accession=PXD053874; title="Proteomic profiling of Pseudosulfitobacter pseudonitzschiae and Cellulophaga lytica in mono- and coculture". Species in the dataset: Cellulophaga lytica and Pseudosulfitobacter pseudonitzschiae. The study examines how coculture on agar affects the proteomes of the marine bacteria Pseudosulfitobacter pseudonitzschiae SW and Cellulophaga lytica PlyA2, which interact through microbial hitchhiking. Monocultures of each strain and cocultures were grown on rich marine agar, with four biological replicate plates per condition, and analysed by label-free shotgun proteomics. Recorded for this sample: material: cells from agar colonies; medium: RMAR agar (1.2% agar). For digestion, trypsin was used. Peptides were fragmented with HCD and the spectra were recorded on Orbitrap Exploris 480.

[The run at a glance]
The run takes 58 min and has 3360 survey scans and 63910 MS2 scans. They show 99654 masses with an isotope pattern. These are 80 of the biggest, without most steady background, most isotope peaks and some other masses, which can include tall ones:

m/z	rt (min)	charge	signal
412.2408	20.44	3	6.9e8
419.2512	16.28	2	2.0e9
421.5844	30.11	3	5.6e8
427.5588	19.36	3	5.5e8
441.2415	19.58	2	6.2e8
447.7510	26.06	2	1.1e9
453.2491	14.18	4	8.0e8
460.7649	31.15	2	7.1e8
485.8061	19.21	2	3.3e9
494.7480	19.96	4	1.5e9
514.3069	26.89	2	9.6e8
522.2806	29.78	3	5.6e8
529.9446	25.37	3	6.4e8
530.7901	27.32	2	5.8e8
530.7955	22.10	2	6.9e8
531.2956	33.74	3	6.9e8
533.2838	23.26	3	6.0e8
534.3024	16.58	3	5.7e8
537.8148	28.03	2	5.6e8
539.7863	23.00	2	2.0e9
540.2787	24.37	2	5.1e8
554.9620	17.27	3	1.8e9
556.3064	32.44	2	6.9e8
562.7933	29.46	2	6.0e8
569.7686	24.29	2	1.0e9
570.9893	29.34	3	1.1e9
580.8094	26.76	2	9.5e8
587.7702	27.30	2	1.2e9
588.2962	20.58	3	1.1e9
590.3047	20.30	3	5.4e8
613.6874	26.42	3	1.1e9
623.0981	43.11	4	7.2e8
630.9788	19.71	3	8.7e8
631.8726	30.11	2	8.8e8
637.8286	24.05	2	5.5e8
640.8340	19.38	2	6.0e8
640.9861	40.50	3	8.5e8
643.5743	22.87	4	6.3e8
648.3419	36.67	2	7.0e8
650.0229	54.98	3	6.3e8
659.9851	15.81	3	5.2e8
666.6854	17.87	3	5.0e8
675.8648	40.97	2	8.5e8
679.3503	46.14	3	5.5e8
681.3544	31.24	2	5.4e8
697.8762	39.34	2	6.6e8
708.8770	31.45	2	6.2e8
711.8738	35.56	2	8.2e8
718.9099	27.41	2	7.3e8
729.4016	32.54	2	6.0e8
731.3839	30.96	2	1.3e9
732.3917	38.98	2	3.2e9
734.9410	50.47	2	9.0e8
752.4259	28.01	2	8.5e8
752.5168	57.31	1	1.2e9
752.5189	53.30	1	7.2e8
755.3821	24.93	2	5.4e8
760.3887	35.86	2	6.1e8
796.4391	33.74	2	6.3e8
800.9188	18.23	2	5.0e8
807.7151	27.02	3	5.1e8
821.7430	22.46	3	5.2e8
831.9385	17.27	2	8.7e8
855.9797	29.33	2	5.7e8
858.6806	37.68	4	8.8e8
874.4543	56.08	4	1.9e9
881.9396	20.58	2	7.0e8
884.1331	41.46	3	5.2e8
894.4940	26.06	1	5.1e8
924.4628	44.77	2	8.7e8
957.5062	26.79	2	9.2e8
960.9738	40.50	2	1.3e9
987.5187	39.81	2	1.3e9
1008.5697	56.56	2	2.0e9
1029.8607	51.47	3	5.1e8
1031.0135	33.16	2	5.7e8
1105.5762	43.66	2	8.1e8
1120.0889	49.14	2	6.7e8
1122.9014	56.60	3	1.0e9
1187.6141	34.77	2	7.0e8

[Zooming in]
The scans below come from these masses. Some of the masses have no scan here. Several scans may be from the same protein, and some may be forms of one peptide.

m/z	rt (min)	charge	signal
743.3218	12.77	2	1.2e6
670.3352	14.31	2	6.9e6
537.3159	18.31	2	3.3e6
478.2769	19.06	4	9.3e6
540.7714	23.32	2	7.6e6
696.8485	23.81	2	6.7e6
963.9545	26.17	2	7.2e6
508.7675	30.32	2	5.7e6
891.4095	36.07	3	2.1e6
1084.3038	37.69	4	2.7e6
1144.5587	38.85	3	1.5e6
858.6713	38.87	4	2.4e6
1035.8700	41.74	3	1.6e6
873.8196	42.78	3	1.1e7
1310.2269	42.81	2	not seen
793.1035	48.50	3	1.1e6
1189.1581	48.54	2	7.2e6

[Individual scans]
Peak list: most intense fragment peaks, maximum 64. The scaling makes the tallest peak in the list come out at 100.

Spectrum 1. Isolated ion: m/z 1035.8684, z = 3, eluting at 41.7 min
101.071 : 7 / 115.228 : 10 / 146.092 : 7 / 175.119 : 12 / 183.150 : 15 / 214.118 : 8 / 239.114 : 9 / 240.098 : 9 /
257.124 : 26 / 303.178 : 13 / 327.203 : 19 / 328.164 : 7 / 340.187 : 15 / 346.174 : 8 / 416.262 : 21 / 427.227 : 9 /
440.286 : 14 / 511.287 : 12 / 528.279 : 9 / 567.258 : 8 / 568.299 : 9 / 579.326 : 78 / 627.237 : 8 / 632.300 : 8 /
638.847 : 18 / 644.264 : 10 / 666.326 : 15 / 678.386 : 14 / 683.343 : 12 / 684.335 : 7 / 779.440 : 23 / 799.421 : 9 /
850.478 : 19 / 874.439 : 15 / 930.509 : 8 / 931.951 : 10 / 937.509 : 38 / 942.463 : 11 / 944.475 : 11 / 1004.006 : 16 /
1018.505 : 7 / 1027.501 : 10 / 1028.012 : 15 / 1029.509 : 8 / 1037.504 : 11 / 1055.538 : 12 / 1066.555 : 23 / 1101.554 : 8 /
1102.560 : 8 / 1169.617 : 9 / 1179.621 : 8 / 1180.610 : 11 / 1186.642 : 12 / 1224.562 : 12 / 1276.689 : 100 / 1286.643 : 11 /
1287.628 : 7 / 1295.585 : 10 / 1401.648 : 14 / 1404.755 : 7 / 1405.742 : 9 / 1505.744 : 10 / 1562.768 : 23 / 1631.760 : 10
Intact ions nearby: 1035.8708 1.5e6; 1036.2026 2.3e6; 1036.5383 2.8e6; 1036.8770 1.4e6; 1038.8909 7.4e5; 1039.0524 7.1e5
Annotated peaks: 175.119 y1 | 303.178 y2 | 416.262 y3 | 579.326 y4 | 678.386 y5 | 779.440 y6 | 850.478 y7 | 937.509 y8 | 1066.555 y9 | 1276.689 y11 | 638.847 y11²⁺ | 1404.755 y12 | 874.439 y15²⁺ | 257.124 b2 | 1186.642 b11 | 239.114 b2-H2O | 240.098 b2-NH3 | 683.343 b6-H2O | 684.335 b6-NH3 | 942.463 b9-H2O | 1169.617 b11-NH3 | 101.071 a1 | 328.164 int PFT-H2O | 340.187 int PLE | 346.174 int PFT
Top candidate: QQPFTVTGTIITADNNQPLESATVYLQR
Reliability: near certain
From: Outer membrane protein beta-barrel domain-containing protein (Celly_0699, F0RBR7)

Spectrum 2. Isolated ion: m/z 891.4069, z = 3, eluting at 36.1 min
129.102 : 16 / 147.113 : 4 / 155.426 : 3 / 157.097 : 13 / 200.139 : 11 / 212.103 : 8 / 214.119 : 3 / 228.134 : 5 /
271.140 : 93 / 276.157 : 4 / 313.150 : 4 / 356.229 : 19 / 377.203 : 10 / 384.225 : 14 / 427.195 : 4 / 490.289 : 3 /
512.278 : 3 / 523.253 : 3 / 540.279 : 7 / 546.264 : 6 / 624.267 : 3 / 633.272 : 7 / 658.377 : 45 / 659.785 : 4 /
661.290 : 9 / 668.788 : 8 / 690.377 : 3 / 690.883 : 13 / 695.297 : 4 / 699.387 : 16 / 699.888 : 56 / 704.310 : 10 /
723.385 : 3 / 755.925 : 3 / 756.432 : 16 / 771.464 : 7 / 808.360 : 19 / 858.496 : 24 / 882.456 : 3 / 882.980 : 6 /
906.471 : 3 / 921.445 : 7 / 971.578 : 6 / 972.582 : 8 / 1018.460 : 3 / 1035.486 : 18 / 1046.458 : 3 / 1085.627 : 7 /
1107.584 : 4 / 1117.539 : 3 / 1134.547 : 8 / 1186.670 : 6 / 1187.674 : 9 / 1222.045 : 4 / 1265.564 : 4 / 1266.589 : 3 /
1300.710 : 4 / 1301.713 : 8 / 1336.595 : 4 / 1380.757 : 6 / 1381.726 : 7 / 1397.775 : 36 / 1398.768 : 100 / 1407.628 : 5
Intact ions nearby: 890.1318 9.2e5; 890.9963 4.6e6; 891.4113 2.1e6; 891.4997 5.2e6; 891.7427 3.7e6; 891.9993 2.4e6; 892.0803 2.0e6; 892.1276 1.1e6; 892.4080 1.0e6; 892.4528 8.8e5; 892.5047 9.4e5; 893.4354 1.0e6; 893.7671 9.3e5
Annotated peaks: 546.264 y4 | 661.290 y5 | 808.360 y6 | 921.445 y7 | 1035.486 y8 | 1134.547 y9 | 1222.045 y22²⁺ | 633.272 b13²⁺ | 1336.595 b14 | 668.788 b14²⁺ | 1407.628 b15 | 704.310 b15²⁺ | 1018.460 y8-NH3 | 1117.539 y9-NH3 | 212.103 b3-H2O | 624.267 b13-H2O²⁺ | 659.785 b14-H2O²⁺ | 695.297 b15-H2O²⁺
Top candidate: ASAGGGTDERYEAAAMVNLFDNEQR
Reliability: very likely
From: Outer membrane protein beta-barrel domain-containing protein (Celly_0699, F0RBR7)
Another precursor seems to contribute: GVNLPNTNISLPALTEK/2 at m/z 891.00, with 147.113 y1 | 157.097 b2 | 271.140 b3 | 276.157 y2 | 377.203 y3 | 384.225 b4 | 490.289 y4 | 658.377 y6 | 771.464 y7 | 858.496 y8 | 971.578 y9 | 1085.627 y10 | 1186.670 y11 | 1300.710 y12

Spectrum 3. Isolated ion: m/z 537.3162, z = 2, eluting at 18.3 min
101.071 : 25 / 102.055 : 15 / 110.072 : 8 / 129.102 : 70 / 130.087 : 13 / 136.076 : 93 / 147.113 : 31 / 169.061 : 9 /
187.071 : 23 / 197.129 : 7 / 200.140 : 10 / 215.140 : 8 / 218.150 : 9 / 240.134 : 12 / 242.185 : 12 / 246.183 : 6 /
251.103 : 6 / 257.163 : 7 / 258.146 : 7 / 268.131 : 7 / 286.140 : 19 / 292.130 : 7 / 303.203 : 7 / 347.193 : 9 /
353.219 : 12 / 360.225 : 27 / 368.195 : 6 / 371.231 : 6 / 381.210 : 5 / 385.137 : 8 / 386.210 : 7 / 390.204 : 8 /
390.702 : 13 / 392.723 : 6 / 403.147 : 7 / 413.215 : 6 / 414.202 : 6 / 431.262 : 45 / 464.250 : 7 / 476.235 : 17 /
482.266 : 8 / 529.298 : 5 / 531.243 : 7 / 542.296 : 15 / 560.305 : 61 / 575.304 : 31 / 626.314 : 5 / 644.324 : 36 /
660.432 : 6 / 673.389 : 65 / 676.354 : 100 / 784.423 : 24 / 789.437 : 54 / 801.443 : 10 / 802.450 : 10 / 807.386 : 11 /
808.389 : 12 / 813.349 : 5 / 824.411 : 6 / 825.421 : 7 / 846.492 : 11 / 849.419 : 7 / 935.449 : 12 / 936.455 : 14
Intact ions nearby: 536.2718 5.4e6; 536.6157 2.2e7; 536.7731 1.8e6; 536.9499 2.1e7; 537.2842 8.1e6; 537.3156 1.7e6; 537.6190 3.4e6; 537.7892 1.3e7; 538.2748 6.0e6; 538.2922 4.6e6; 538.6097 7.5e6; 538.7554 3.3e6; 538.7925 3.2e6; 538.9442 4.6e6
Annotated peaks: 147.113 y1 | 846.492 y7 | 129.102 y1-H2O | 130.087 y1-NH3 | 258.146 y2-H2O | 371.231 y3-H2O | 200.140 a2 | 102.055 imm E
Top candidate: NLTKDLIEK
Reliability: toss-up
From: Outer membrane protein beta-barrel domain-containing protein (Celly_0699, F0RBR7), if the peptide is right
Another precursor seems to contribute: LKEGTDYQLEAGGVK/3 at m/z 536.62, with 242.185 b2 | 246.183 y2 | 303.203 y3 | 360.225 y4 | 431.262 y5 | 529.298 b5 | 560.305 y6 | 644.324 b6 | 673.389 y7 | 801.443 y8 | 807.386 b7 | 935.449 b8

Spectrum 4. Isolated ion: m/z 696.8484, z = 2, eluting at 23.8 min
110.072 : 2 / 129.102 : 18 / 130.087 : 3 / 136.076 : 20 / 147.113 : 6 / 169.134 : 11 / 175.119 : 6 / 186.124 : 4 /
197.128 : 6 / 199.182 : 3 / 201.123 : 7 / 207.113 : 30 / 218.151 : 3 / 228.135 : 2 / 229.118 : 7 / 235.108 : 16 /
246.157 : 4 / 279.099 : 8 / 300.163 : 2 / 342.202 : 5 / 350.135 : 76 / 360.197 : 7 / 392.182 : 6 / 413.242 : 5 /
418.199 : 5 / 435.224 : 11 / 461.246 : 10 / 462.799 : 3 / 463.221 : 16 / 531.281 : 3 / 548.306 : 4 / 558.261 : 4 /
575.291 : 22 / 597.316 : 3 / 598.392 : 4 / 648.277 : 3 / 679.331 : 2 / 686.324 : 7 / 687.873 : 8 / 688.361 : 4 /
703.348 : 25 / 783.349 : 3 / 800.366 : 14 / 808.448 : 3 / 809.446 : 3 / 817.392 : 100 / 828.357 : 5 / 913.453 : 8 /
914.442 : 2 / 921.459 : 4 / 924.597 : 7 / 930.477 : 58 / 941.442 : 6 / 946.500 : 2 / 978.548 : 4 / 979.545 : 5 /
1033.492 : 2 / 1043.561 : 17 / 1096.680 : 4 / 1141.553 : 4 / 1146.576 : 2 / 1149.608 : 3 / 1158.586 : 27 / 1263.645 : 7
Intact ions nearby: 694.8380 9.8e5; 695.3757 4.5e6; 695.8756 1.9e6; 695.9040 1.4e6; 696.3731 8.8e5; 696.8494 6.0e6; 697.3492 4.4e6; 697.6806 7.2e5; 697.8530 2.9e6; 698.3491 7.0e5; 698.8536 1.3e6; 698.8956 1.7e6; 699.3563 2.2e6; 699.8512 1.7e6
Annotated peaks: 175.119 y1 | 246.157 y2 | 360.197 y3 | 461.246 y4 | 575.291 y5 | 703.348 y6 | 817.392 y7 | 930.477 y8 | 1043.561 y9 | 1158.586 y10 | 235.108 b2 | 350.135 b3 | 463.221 b4 | 1033.492 b9 | 558.261 y5-NH3 | 686.324 y6-NH3 | 800.366 y7-NH3 | 913.453 y8-NH3 | 1141.553 y10-NH3 | 914.442 b8-H2O | 207.113 a2 | 435.224 a4 | 201.123 int DL-CO | 228.135 int LN | 229.118 int DL | 279.099 int YD | 342.202 int DLL | 392.182 int YDL | 136.076 imm Y
Top candidate: AYDLLNQNTNAR
Reliability: near certain
From: Outer membrane protein beta-barrel domain-containing protein (Celly_0699, F0RBR7)

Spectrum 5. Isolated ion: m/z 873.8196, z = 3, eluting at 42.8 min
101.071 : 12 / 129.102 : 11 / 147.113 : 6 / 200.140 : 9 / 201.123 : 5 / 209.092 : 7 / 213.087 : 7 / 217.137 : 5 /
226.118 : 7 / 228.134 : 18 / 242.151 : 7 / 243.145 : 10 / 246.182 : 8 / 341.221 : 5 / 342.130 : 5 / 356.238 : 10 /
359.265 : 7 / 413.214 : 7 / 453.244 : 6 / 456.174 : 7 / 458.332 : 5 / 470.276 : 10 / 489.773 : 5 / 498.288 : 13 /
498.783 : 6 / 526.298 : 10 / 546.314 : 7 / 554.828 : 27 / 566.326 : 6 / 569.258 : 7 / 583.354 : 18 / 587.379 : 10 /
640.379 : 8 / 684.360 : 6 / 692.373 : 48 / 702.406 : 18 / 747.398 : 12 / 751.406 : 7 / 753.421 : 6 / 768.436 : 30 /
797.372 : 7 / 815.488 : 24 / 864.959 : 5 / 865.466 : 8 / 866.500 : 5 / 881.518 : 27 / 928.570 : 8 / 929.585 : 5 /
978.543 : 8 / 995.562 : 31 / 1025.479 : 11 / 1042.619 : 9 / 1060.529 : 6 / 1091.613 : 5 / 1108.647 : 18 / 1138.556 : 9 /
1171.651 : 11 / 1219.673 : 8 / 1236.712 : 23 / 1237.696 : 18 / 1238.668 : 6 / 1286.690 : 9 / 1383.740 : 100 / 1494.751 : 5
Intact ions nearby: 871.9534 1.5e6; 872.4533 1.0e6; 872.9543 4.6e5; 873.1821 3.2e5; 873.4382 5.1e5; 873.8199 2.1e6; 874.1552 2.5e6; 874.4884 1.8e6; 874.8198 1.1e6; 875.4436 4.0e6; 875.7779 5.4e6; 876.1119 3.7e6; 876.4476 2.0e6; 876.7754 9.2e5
Annotated peaks: 147.113 y1 | 246.182 y2 | 359.265 y3 | 458.332 y4 | 587.379 y5 | 702.406 y6 | 815.488 y7 | 928.570 y8 | 1042.619 y9 | 1171.651 y10 | 1286.690 y11 | 1383.740 y12 | 692.373 y12²⁺ | 243.145 b2 | 470.276 b4 | 583.354 b5 | 640.379 b6 | 768.436 b7 | 881.518 b8 | 995.562 b9 | 498.288 b9²⁺ | 1108.647 b10 | 554.828 b10²⁺ | 1236.712 b11 | 129.102 y1-H2O | 1494.751 y13-NH3 | 747.398 y13-H2O²⁺ | 226.118 b2-NH3 | 453.244 b4-NH3 | 566.326 b5-NH3 | 751.406 b7-NH3 | 978.543 b9-NH3 | 489.773 b9-NH3²⁺ | 1091.613 b10-NH3 | 546.314 b10-NH3²⁺ | 1219.673 b11-NH3 | 200.140 int IN-CO | 213.087 int PD | 228.134 int IN | 242.151 int QI | 341.221 int INL | 342.130 int PDE | 413.214 int NLGQ | 456.174 int PDEN | 569.258 int PDENL | 101.071 imm Q
Top candidate: NKINLGQINLQPDENLLDEVIVK
Reliability: near certain
From: Outer membrane protein beta-barrel domain-containing protein (Celly_0699, F0RBR7)

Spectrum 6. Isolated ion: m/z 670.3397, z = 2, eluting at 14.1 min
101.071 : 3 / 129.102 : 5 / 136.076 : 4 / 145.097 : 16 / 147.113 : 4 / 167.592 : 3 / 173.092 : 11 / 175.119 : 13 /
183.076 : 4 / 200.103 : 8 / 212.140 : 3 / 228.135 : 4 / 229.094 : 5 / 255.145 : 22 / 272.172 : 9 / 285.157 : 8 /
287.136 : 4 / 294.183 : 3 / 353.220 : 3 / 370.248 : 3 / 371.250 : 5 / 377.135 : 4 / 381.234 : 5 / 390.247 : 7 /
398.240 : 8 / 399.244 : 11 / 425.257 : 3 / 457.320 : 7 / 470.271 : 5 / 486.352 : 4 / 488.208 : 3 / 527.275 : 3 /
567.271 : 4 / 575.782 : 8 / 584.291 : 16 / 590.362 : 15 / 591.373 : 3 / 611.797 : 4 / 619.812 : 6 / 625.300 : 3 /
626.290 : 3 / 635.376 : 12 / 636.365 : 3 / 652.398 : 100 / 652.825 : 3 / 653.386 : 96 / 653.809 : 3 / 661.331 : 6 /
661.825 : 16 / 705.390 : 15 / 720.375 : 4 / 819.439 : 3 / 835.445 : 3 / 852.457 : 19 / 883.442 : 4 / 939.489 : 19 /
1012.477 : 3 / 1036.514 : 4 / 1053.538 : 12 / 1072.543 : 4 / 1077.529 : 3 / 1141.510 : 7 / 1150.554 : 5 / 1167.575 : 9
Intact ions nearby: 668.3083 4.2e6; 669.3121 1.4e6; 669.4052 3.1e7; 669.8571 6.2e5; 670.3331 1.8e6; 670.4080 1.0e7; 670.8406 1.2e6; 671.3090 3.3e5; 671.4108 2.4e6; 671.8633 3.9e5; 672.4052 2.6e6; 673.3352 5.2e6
Annotated peaks: nothing assigned
Top candidate: not identified

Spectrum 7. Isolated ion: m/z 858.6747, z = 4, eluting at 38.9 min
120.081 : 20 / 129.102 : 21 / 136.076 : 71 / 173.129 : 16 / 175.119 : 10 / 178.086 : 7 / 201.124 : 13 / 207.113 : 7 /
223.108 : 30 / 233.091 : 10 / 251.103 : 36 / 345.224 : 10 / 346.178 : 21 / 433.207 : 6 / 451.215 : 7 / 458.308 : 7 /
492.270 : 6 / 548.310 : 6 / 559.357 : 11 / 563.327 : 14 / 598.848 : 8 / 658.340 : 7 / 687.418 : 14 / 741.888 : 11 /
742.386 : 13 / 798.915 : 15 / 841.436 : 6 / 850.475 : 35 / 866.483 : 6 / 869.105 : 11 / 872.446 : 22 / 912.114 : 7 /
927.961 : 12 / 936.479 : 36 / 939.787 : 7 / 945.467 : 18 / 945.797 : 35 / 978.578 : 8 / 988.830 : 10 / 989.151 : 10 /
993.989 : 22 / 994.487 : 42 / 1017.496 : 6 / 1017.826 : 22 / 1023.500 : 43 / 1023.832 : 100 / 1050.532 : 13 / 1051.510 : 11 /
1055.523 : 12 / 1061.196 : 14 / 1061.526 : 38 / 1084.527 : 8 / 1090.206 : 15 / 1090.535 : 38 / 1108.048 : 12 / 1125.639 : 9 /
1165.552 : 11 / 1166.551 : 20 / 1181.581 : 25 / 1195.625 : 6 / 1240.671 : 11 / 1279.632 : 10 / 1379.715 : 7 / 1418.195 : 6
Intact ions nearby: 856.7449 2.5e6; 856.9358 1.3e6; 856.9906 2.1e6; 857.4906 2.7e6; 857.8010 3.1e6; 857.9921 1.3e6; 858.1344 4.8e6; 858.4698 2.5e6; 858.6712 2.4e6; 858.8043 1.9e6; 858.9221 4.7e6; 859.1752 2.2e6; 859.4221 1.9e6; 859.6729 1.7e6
Annotated peaks: 175.119 y1 | 345.224 y3 | 458.308 y4 | 559.357 y5 | 687.418 y6 | 850.475 y7 | 978.578 y8 | 1125.639 y9 | 563.327 y9²⁺ | 1240.671 y10 | 741.888 y12²⁺ | 798.915 y13²⁺ | 872.446 y14²⁺ | 936.479 y15²⁺ | 993.989 y16²⁺ | 1050.532 y17²⁺ | 1108.048 y18²⁺ | 1181.581 y19²⁺ | 945.467 y23³⁺ | 994.487 y24³⁺ | 1023.500 y25³⁺ | 1061.196 y26³⁺ | 1090.206 y27³⁺ | 251.103 b2 | 451.215 b4 | 927.961 y15-NH3²⁺ | 233.091 b2-H2O | 346.178 b3-H2O | 433.207 b4-H2O | 223.108 a2 | 173.129 int SI-CO | 201.124 int SI | 120.081 imm F | 136.076 imm Y | 742.386 y12²⁺ M+1 | 945.797 y23³⁺ M+1 | 1023.832 y25³⁺ M+1 | 1061.526 y26³⁺ M+1 | 1090.535 y27³⁺ M+1
Top candidate: YSISFTENKFDLDQFNNQDFKYQTLGIR
Reliability: near certain
From: Outer membrane protein beta-barrel domain-containing protein (Celly_0699, F0RBR7)

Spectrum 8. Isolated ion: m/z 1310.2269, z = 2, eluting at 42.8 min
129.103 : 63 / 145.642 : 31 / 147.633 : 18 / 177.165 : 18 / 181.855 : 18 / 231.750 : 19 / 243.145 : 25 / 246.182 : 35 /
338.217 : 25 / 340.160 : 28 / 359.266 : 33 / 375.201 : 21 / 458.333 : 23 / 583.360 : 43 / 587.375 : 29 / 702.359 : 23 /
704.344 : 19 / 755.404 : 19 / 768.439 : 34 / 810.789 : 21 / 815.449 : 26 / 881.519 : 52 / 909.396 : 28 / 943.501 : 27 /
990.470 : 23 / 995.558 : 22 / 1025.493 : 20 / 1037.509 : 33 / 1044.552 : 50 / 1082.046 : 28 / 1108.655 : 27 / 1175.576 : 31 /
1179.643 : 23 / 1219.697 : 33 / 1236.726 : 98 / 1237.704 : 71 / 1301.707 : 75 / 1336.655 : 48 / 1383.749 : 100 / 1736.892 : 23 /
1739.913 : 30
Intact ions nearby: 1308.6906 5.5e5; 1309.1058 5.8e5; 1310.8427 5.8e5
Same neutral mass as scan 5, at another charge and at about the same time. Shared peaks include that scan's b9, b10, b11, y2, y3, y4, y5 and y12.
Annotated peaks: 246.182 y2 | 359.266 y3 | 458.333 y4 | 587.375 y5 | 1383.749 y12 | 243.145 b2 | 583.360 b5 | 768.439 b7 | 881.519 b8 | 995.558 b9 | 1108.655 b10 | 1236.726 b11 | 129.103 y1-H2O | 338.217 b3-H2O | 1219.697 b11-NH3 | 1301.707 precursor-NH3²⁺
Top candidate: NKINLGQINLQPDENLLDEVIVK
Reliability: near certain
From: Outer membrane protein beta-barrel domain-containing protein (Celly_0699, F0RBR7)

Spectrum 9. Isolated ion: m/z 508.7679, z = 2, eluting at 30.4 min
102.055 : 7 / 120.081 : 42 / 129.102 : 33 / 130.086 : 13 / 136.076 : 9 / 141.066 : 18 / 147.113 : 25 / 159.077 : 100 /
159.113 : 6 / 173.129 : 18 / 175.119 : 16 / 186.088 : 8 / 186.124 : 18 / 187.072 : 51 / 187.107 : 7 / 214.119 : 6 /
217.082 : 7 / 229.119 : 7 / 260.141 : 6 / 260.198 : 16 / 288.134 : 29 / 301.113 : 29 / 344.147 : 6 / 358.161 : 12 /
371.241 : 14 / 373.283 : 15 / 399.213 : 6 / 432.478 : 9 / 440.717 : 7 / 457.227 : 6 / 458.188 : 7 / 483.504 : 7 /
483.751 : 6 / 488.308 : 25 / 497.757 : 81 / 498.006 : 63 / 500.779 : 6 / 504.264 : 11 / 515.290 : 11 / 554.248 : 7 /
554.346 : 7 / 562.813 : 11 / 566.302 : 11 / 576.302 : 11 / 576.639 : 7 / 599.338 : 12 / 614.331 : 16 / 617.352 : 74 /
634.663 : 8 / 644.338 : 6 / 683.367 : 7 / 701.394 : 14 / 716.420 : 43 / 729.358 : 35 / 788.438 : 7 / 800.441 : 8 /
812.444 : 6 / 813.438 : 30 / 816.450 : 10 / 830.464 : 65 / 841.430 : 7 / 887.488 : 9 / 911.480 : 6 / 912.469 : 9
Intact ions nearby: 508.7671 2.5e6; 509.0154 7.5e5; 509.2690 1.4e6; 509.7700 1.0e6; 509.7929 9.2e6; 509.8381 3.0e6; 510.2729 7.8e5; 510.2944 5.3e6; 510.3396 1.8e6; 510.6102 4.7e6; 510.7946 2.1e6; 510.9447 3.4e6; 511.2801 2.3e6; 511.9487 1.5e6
Annotated peaks: 147.113 y1 | 260.198 y2 | 373.283 y3 | 488.308 y4 | 617.352 y5 | 716.420 y6 | 830.464 y7 | 187.072 b2 | 301.113 b3 | 129.102 y1-H2O | 130.086 y1-NH3 | 599.338 y5-H2O | 813.438 y7-NH3 | 159.077 a2 | 186.088 int AN | 186.124 int NV-CO | 214.119 int NV | 229.119 int VE | 344.147 int VED | 358.161 int EDL | 457.227 int VEDL | 458.188 int NVED | 102.055 imm E
Top candidate: DANVEDLLK
Reliability: near certain
From: Outer membrane protein beta-barrel domain-containing protein (Celly_0699, F0RBR7)

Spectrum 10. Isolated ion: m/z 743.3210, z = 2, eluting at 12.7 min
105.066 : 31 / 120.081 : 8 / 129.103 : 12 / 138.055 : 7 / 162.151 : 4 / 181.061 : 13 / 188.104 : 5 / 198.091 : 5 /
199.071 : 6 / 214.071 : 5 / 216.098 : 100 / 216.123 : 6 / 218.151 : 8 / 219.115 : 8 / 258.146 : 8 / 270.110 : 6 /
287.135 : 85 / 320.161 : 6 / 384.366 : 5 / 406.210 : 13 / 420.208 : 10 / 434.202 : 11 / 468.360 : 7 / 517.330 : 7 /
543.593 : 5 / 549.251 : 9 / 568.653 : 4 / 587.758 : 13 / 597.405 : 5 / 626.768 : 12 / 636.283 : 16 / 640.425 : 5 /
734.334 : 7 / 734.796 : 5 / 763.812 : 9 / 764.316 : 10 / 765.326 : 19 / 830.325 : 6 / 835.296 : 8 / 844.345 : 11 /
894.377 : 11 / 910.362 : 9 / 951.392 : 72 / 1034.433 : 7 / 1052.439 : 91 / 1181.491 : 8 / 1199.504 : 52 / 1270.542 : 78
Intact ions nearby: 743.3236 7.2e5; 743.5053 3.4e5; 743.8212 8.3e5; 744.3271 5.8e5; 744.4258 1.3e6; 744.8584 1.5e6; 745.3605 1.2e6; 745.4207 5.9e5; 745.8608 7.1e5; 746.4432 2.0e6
Annotated peaks: 218.151 y2 | 420.208 y4 | 549.251 y5 | 636.283 y6 | 765.326 y7 | 951.392 y9 | 1052.439 y10 | 1199.504 y11 | 1270.542 y12 | 216.098 b2 | 287.135 b3 | 434.202 b4 | 129.103 y1-H2O | 1034.433 y10-H2O | 1181.491 y11-H2O | 626.768 y12-H2O²⁺ | 199.071 b2-NH3 | 270.110 b3-NH3 | 188.104 a2 | 406.210 a4 | 219.115 int AF | 320.161 int AFT | 120.081 imm F
Top candidate: SQAFTGEESESDAK
Reliability: near certain
From: Outer membrane protein beta-barrel domain-containing protein (Celly_0699, F0RBR7)

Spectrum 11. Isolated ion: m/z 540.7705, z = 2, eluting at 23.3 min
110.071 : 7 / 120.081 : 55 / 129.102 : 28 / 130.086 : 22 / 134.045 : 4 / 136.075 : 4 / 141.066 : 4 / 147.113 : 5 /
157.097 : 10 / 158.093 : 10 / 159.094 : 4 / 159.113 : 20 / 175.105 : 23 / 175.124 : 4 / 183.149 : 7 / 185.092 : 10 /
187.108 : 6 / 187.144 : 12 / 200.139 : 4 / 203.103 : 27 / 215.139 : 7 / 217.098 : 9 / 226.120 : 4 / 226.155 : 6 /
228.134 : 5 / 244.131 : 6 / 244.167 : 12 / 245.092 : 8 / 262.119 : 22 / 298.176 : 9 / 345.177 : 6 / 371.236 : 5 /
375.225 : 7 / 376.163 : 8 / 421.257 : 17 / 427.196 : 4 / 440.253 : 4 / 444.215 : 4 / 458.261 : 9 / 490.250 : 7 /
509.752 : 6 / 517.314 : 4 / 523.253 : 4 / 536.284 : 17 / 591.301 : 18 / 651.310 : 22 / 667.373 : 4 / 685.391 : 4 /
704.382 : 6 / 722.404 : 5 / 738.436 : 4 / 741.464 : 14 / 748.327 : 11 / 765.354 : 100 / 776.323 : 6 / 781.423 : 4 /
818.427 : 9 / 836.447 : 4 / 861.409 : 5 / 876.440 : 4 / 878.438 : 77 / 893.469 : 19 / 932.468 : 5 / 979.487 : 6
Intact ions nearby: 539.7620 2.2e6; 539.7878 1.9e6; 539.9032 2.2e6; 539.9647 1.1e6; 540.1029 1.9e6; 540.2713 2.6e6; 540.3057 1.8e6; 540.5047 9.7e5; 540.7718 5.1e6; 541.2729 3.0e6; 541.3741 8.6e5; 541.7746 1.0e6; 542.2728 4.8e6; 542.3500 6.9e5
Annotated peaks: 421.257 y3 | 536.284 y4 | 651.310 y5 | 765.354 y6 | 878.438 y7 | 979.487 y8 | 490.250 y8²⁺ | 203.103 b2 | 158.093 y1-NH3 | 748.327 y6-NH3 | 861.409 y7-NH3 | 185.092 b2-H2O | 298.176 b3-H2O | 187.144 int TI-CO | 200.139 int IN-CO | 215.139 int TI | 228.134 int IN | 120.081 imm F
Top candidate: TTINDDFVR
Reliability: near certain
From: Outer membrane protein beta-barrel domain-containing protein (Celly_0699, F0RBR7)

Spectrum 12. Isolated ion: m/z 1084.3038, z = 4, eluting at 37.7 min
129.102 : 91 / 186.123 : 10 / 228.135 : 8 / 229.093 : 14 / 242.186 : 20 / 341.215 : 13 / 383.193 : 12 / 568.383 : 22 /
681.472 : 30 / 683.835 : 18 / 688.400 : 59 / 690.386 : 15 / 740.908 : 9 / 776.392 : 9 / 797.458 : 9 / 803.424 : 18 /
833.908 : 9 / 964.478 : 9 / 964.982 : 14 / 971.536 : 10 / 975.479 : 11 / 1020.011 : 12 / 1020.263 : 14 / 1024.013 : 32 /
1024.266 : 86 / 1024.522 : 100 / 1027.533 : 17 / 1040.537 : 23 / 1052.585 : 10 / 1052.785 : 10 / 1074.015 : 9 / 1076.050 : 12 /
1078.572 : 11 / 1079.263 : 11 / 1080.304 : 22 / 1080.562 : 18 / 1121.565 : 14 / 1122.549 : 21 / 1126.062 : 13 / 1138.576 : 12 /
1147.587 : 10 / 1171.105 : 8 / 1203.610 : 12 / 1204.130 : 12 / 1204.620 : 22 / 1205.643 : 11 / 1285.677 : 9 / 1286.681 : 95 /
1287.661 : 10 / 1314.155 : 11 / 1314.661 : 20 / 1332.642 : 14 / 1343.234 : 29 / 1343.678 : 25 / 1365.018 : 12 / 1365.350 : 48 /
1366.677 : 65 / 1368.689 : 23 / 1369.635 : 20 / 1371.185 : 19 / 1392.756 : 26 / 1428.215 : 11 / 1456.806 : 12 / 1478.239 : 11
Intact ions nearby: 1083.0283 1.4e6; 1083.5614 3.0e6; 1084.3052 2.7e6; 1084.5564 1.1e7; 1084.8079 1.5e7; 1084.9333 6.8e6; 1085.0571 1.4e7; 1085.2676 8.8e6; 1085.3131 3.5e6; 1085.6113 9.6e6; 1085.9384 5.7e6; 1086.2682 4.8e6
Annotated peaks: 688.400 y6 | 803.424 y7 | 975.479 y9 | 1122.549 y10 | 1366.677 y12 | 683.835 y12²⁺ | 776.392 y14²⁺ | 964.478 y17²⁺ | 1121.565 y20²⁺ | 1171.105 y21²⁺ | 1314.155 y24²⁺ | 1371.185 y25²⁺ | 1478.239 y27²⁺ | 1332.642 y37³⁺ | 1365.018 y38³⁺ | 1024.013 y38⁴⁺ | 242.186 b2 | 1138.576 b11 | 690.386 b13²⁺ | 740.908 b14²⁺ | 797.458 b15²⁺ | 1147.587 b22²⁺ | 1204.130 b23²⁺ | 1285.677 b24²⁺ | 383.193 int PGVE | 964.982 y17²⁺ M+1 | 1024.266 y38⁴⁺ M+1 | 1024.522 y38⁴⁺ M+2 | 1314.661 y24²⁺ M+1 | 1365.350 y38³⁺ M+1
Top candidate: KLPGVEVDENGKITINGNDVSNIYVNGKPFFGDDPTITTR
Reliability: very likely
From: Outer membrane protein beta-barrel domain-containing protein (Celly_0699, F0RBR7)

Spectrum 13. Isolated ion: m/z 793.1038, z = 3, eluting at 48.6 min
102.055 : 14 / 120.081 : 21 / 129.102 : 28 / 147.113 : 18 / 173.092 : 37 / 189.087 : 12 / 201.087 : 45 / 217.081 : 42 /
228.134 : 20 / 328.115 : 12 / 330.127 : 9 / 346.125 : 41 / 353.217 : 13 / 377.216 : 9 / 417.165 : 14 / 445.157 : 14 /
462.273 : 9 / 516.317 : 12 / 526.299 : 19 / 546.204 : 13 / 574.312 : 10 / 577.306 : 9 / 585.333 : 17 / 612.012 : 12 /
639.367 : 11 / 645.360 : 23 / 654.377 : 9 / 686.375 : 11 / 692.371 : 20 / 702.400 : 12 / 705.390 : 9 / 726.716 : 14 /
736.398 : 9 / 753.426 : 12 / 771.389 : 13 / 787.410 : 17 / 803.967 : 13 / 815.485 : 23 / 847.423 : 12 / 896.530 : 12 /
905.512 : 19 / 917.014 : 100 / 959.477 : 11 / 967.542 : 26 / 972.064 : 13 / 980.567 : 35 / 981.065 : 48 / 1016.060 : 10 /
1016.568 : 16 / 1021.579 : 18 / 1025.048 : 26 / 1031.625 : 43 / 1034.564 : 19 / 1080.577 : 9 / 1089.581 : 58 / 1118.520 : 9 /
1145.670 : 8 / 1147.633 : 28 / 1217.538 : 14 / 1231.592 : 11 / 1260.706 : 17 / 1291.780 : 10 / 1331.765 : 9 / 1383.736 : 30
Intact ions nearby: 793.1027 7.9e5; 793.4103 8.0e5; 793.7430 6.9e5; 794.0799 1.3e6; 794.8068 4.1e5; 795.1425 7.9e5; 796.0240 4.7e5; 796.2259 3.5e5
Compared with scan 5, the neutral mass is about 242.15 Da lighter. Shared peaks include scan 5's y1, y6, y7, y12 and y12²⁺. Shifted by that mass: that scan's b4 to 228.134 (b2 here), b7 to 526.299 (b5 here), b9 to 753.426 (b7 here).
Annotated peaks: 147.113 y1 | 702.400 y6 | 815.485 y7 | 1383.736 y12 | 692.371 y12²⁺ | 228.134 b2 | 526.299 b5 | 753.426 b7 | 129.102 y1-H2O | 736.398 b7-NH3 | 102.055 imm E
Top candidate: INLGQINLQPDENLLDEVIVK
Reliability: very likely
From: Outer membrane protein beta-barrel domain-containing protein (Celly_0699, F0RBR7)
Another precursor seems to contribute: AEEDTPEFKAIIESIKDMALK/3 at m/z 793.41, with 201.087 b2 | 330.127 b3 | 445.157 b4 | 462.273 y4 | 546.204 b5 | 577.306 y5 | 905.512 y8 | 1147.633 y10 | 1231.592 b11 | 1331.765 y12

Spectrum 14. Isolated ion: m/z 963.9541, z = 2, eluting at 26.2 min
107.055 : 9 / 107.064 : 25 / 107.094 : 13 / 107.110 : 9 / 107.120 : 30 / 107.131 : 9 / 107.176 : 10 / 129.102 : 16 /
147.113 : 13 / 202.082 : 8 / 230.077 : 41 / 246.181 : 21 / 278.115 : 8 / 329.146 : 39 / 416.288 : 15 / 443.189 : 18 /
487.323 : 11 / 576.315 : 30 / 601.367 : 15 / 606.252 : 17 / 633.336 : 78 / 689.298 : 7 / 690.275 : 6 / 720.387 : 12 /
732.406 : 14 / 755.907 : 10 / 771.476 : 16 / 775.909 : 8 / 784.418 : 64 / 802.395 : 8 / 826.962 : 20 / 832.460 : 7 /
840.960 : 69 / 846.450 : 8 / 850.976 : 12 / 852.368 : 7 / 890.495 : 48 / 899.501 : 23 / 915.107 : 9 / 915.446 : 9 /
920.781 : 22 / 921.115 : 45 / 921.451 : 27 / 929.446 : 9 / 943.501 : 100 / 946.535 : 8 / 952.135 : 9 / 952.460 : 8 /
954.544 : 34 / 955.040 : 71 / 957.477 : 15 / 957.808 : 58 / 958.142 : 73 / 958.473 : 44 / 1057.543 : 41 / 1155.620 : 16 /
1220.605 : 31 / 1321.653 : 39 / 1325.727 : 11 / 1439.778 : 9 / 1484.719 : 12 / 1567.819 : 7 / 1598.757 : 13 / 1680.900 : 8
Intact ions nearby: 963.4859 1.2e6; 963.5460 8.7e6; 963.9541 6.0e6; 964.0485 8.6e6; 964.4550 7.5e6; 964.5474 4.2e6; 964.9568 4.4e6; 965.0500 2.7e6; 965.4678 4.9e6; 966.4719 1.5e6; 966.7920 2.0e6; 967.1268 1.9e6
Annotated peaks: 147.113 y1 | 576.315 y5 | 633.336 y6 | 732.406 y7 | 846.450 y8 | 943.501 y9 | 1057.543 y10 | 1220.605 y11 | 1321.653 y12 | 1484.719 y13 | 1598.757 y14 | 230.077 b2 | 329.146 b3 | 443.189 b4 | 606.252 b5 | 129.102 y1-H2O | 690.275 b6-NH3 | 202.082 a2
Top candidate: NDVNYTYNPNVGPGFQK
Reliability: near certain
From: Outer membrane protein beta-barrel domain-containing protein (Celly_0699, F0RBR7)
Another precursor seems to contribute: KPGMTREELIGINAGIVK/2 at m/z 963.55, with 246.181 y2 | 416.288 y4 | 487.323 y5 | 601.367 y6 | 771.476 y8 | 929.446 b8 | 1155.620 b10 | 1325.727 b12 | 1567.819 b15 | 1680.900 b16

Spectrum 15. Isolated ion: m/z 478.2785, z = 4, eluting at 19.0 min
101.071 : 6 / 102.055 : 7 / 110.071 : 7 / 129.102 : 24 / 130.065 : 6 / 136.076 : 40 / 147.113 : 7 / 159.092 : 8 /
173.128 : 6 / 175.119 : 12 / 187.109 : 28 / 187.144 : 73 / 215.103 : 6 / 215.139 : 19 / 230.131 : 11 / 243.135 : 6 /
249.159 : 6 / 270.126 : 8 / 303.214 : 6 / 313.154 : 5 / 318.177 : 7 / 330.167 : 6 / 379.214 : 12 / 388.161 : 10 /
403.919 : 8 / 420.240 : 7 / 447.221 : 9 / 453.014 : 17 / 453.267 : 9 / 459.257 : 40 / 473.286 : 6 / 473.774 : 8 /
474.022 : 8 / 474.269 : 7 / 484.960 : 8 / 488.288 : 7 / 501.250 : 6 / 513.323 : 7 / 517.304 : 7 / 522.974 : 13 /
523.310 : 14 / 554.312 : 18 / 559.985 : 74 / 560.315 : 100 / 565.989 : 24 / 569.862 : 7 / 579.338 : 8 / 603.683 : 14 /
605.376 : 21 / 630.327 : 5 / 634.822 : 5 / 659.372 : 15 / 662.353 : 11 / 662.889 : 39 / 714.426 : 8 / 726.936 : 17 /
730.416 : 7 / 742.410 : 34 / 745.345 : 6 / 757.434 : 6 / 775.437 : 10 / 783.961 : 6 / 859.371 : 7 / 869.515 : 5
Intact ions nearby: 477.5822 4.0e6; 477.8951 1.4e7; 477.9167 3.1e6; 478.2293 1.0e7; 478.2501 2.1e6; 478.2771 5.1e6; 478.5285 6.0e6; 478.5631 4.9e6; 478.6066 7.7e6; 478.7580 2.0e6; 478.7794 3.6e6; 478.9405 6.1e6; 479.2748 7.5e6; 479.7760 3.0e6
Annotated peaks: 175.119 y1 | 303.214 y2 | 869.515 y7 | 569.862 y9²⁺ | 605.376 y10²⁺ | 403.919 y10³⁺ | 662.889 y11²⁺ | 726.936 y12²⁺ | 484.960 y12³⁺ | 783.961 y13²⁺ | 522.974 y13³⁺ | 565.989 y14³⁺ | 603.683 y15³⁺ | 453.014 y15⁴⁺ | 215.139 b2 | 187.144 a2 | 473.774 precursor-H2O⁴⁺ | 474.022 precursor-NH3⁴⁺ | 102.055 imm E | 453.267 y15⁴⁺ M+1 | 474.269 precursor-NH3⁴⁺ M+1 | 523.310 y13³⁺ M+1
Top candidate: TLENKDALRPELNLKR
Reliability: near certain
From: Outer membrane protein beta-barrel domain-containing protein (Celly_0699, F0RBR7)
Another precursor seems to contribute: YIKEQIVIENGK/3 at m/z 478.61, with 147.113 y1 | 318.177 y3 | 447.221 y4 | 659.372 y6 | 662.353 b5 | 775.437 b6

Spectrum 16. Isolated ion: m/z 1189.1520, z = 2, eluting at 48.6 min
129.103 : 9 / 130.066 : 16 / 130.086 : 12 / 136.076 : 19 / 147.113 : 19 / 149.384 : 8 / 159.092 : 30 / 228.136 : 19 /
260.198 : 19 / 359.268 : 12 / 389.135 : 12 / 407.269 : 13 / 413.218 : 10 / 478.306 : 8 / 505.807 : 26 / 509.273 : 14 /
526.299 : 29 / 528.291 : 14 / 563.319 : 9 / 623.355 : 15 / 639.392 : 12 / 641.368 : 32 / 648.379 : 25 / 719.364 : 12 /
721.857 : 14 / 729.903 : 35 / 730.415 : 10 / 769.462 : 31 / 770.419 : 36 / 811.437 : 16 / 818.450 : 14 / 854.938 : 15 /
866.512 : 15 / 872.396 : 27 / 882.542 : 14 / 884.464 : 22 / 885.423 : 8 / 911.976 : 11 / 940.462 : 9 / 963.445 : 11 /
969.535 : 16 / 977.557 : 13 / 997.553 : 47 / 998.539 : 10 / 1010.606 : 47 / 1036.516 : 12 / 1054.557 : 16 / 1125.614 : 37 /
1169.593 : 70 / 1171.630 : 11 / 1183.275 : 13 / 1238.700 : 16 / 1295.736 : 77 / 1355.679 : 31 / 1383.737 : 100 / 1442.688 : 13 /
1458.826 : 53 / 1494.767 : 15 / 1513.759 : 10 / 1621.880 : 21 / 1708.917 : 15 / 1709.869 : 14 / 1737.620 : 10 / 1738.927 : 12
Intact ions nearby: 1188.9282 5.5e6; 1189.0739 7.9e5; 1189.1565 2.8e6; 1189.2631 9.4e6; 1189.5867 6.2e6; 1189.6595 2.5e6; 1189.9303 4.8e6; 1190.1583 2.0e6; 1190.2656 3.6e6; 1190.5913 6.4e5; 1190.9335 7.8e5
Same neutral mass as scan 13, at another charge and at about the same time. The peaks in common include scan 13's b2, b5, y1 and y12.
Annotated peaks: 147.113 y1 | 359.268 y3 | 1383.737 y12 | 1738.927 y15 | 228.136 b2 | 526.299 b5 | 639.392 b6 | 866.512 b8 | 129.103 y1-H2O | 130.086 y1-NH3 | 1494.767 y13-NH3 | 509.273 b5-NH3
Top candidate: INLGQINLQPDENLLDEVIVK
Reliability: very likely
From: Outer membrane protein beta-barrel domain-containing protein (Celly_0699, F0RBR7)
Another precursor seems to contribute: GSLNRIENLGDWSADDLSYYGLDGAIKYAFLK/3 at m/z 1188.93, with 260.198 y2 | 407.269 y3 | 478.306 y4 | 528.291 b5 | 641.368 y5 | 769.462 y6 | 770.419 b7 | 882.542 y7 | 884.464 b8 | 1010.606 y9 | 1169.593 b11 | 1295.736 y12 | 1355.679 b12

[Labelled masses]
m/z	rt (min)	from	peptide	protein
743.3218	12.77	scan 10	SQAFTGEESESDAK	Outer membrane protein beta-barrel domain-containing protein (F0RBR7)
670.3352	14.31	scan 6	unknown	-
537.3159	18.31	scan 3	NLTKDLIEK (only a guess)	Outer membrane protein beta-barrel domain-containing protein (F0RBR7), if the peptide is right
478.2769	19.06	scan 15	TLENKDALRPELNLKR	Outer membrane protein beta-barrel domain-containing protein (F0RBR7)
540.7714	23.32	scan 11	TTINDDFVR	Outer membrane protein beta-barrel domain-containing protein (F0RBR7)
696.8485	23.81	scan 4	AYDLLNQNTNAR	Outer membrane protein beta-barrel domain-containing protein (F0RBR7)
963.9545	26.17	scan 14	NDVNYTYNPNVGPGFQK	Outer membrane protein beta-barrel domain-containing protein (F0RBR7)
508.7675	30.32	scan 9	DANVEDLLK	Outer membrane protein beta-barrel domain-containing protein (F0RBR7)
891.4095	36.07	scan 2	ASAGGGTDERYEAAAMVNLFDNEQR	Outer membrane protein beta-barrel domain-containing protein (F0RBR7)
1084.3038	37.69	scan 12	KLPGVEVDENGKITINGNDVSNIYVNGKPFFGDDPTITTR	Outer membrane protein beta-barrel domain-containing protein (F0RBR7)
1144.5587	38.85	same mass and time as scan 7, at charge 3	YSISFTENKFDLDQFNNQDFKYQTLGIR	Outer membrane protein beta-barrel domain-containing protein (F0RBR7)
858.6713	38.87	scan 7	YSISFTENKFDLDQFNNQDFKYQTLGIR	Outer membrane protein beta-barrel domain-containing protein (F0RBR7)
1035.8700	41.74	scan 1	QQPFTVTGTIITADNNQPLESATVYLQR	Outer membrane protein beta-barrel domain-containing protein (F0RBR7)
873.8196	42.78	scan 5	NKINLGQINLQPDENLLDEVIVK	Outer membrane protein beta-barrel domain-containing protein (F0RBR7)
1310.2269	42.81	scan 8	NKINLGQINLQPDENLLDEVIVK	Outer membrane protein beta-barrel domain-containing protein (F0RBR7)
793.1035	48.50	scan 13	INLGQINLQPDENLLDEVIVK	Outer membrane protein beta-barrel domain-containing protein (F0RBR7)
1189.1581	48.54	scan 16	INLGQINLQPDENLLDEVIVK	Outer membrane protein beta-barrel domain-containing protein (F0RBR7)

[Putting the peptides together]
- Scans 1, 2, 4, 5, 7, 8, 9, 10, 11, 12, 13, 14, 15 and 16: 12 peptides of Outer membrane protein beta-barrel domain-containing protein (Celly_0699, F0RBR7). These scans cover residues 22-49, 99-121, 145-193, 212-225, 243-267, 577-592, 688-696, 776-803, 816-832 and 856-867 of its 917 residues. Scan 3 may belong here too.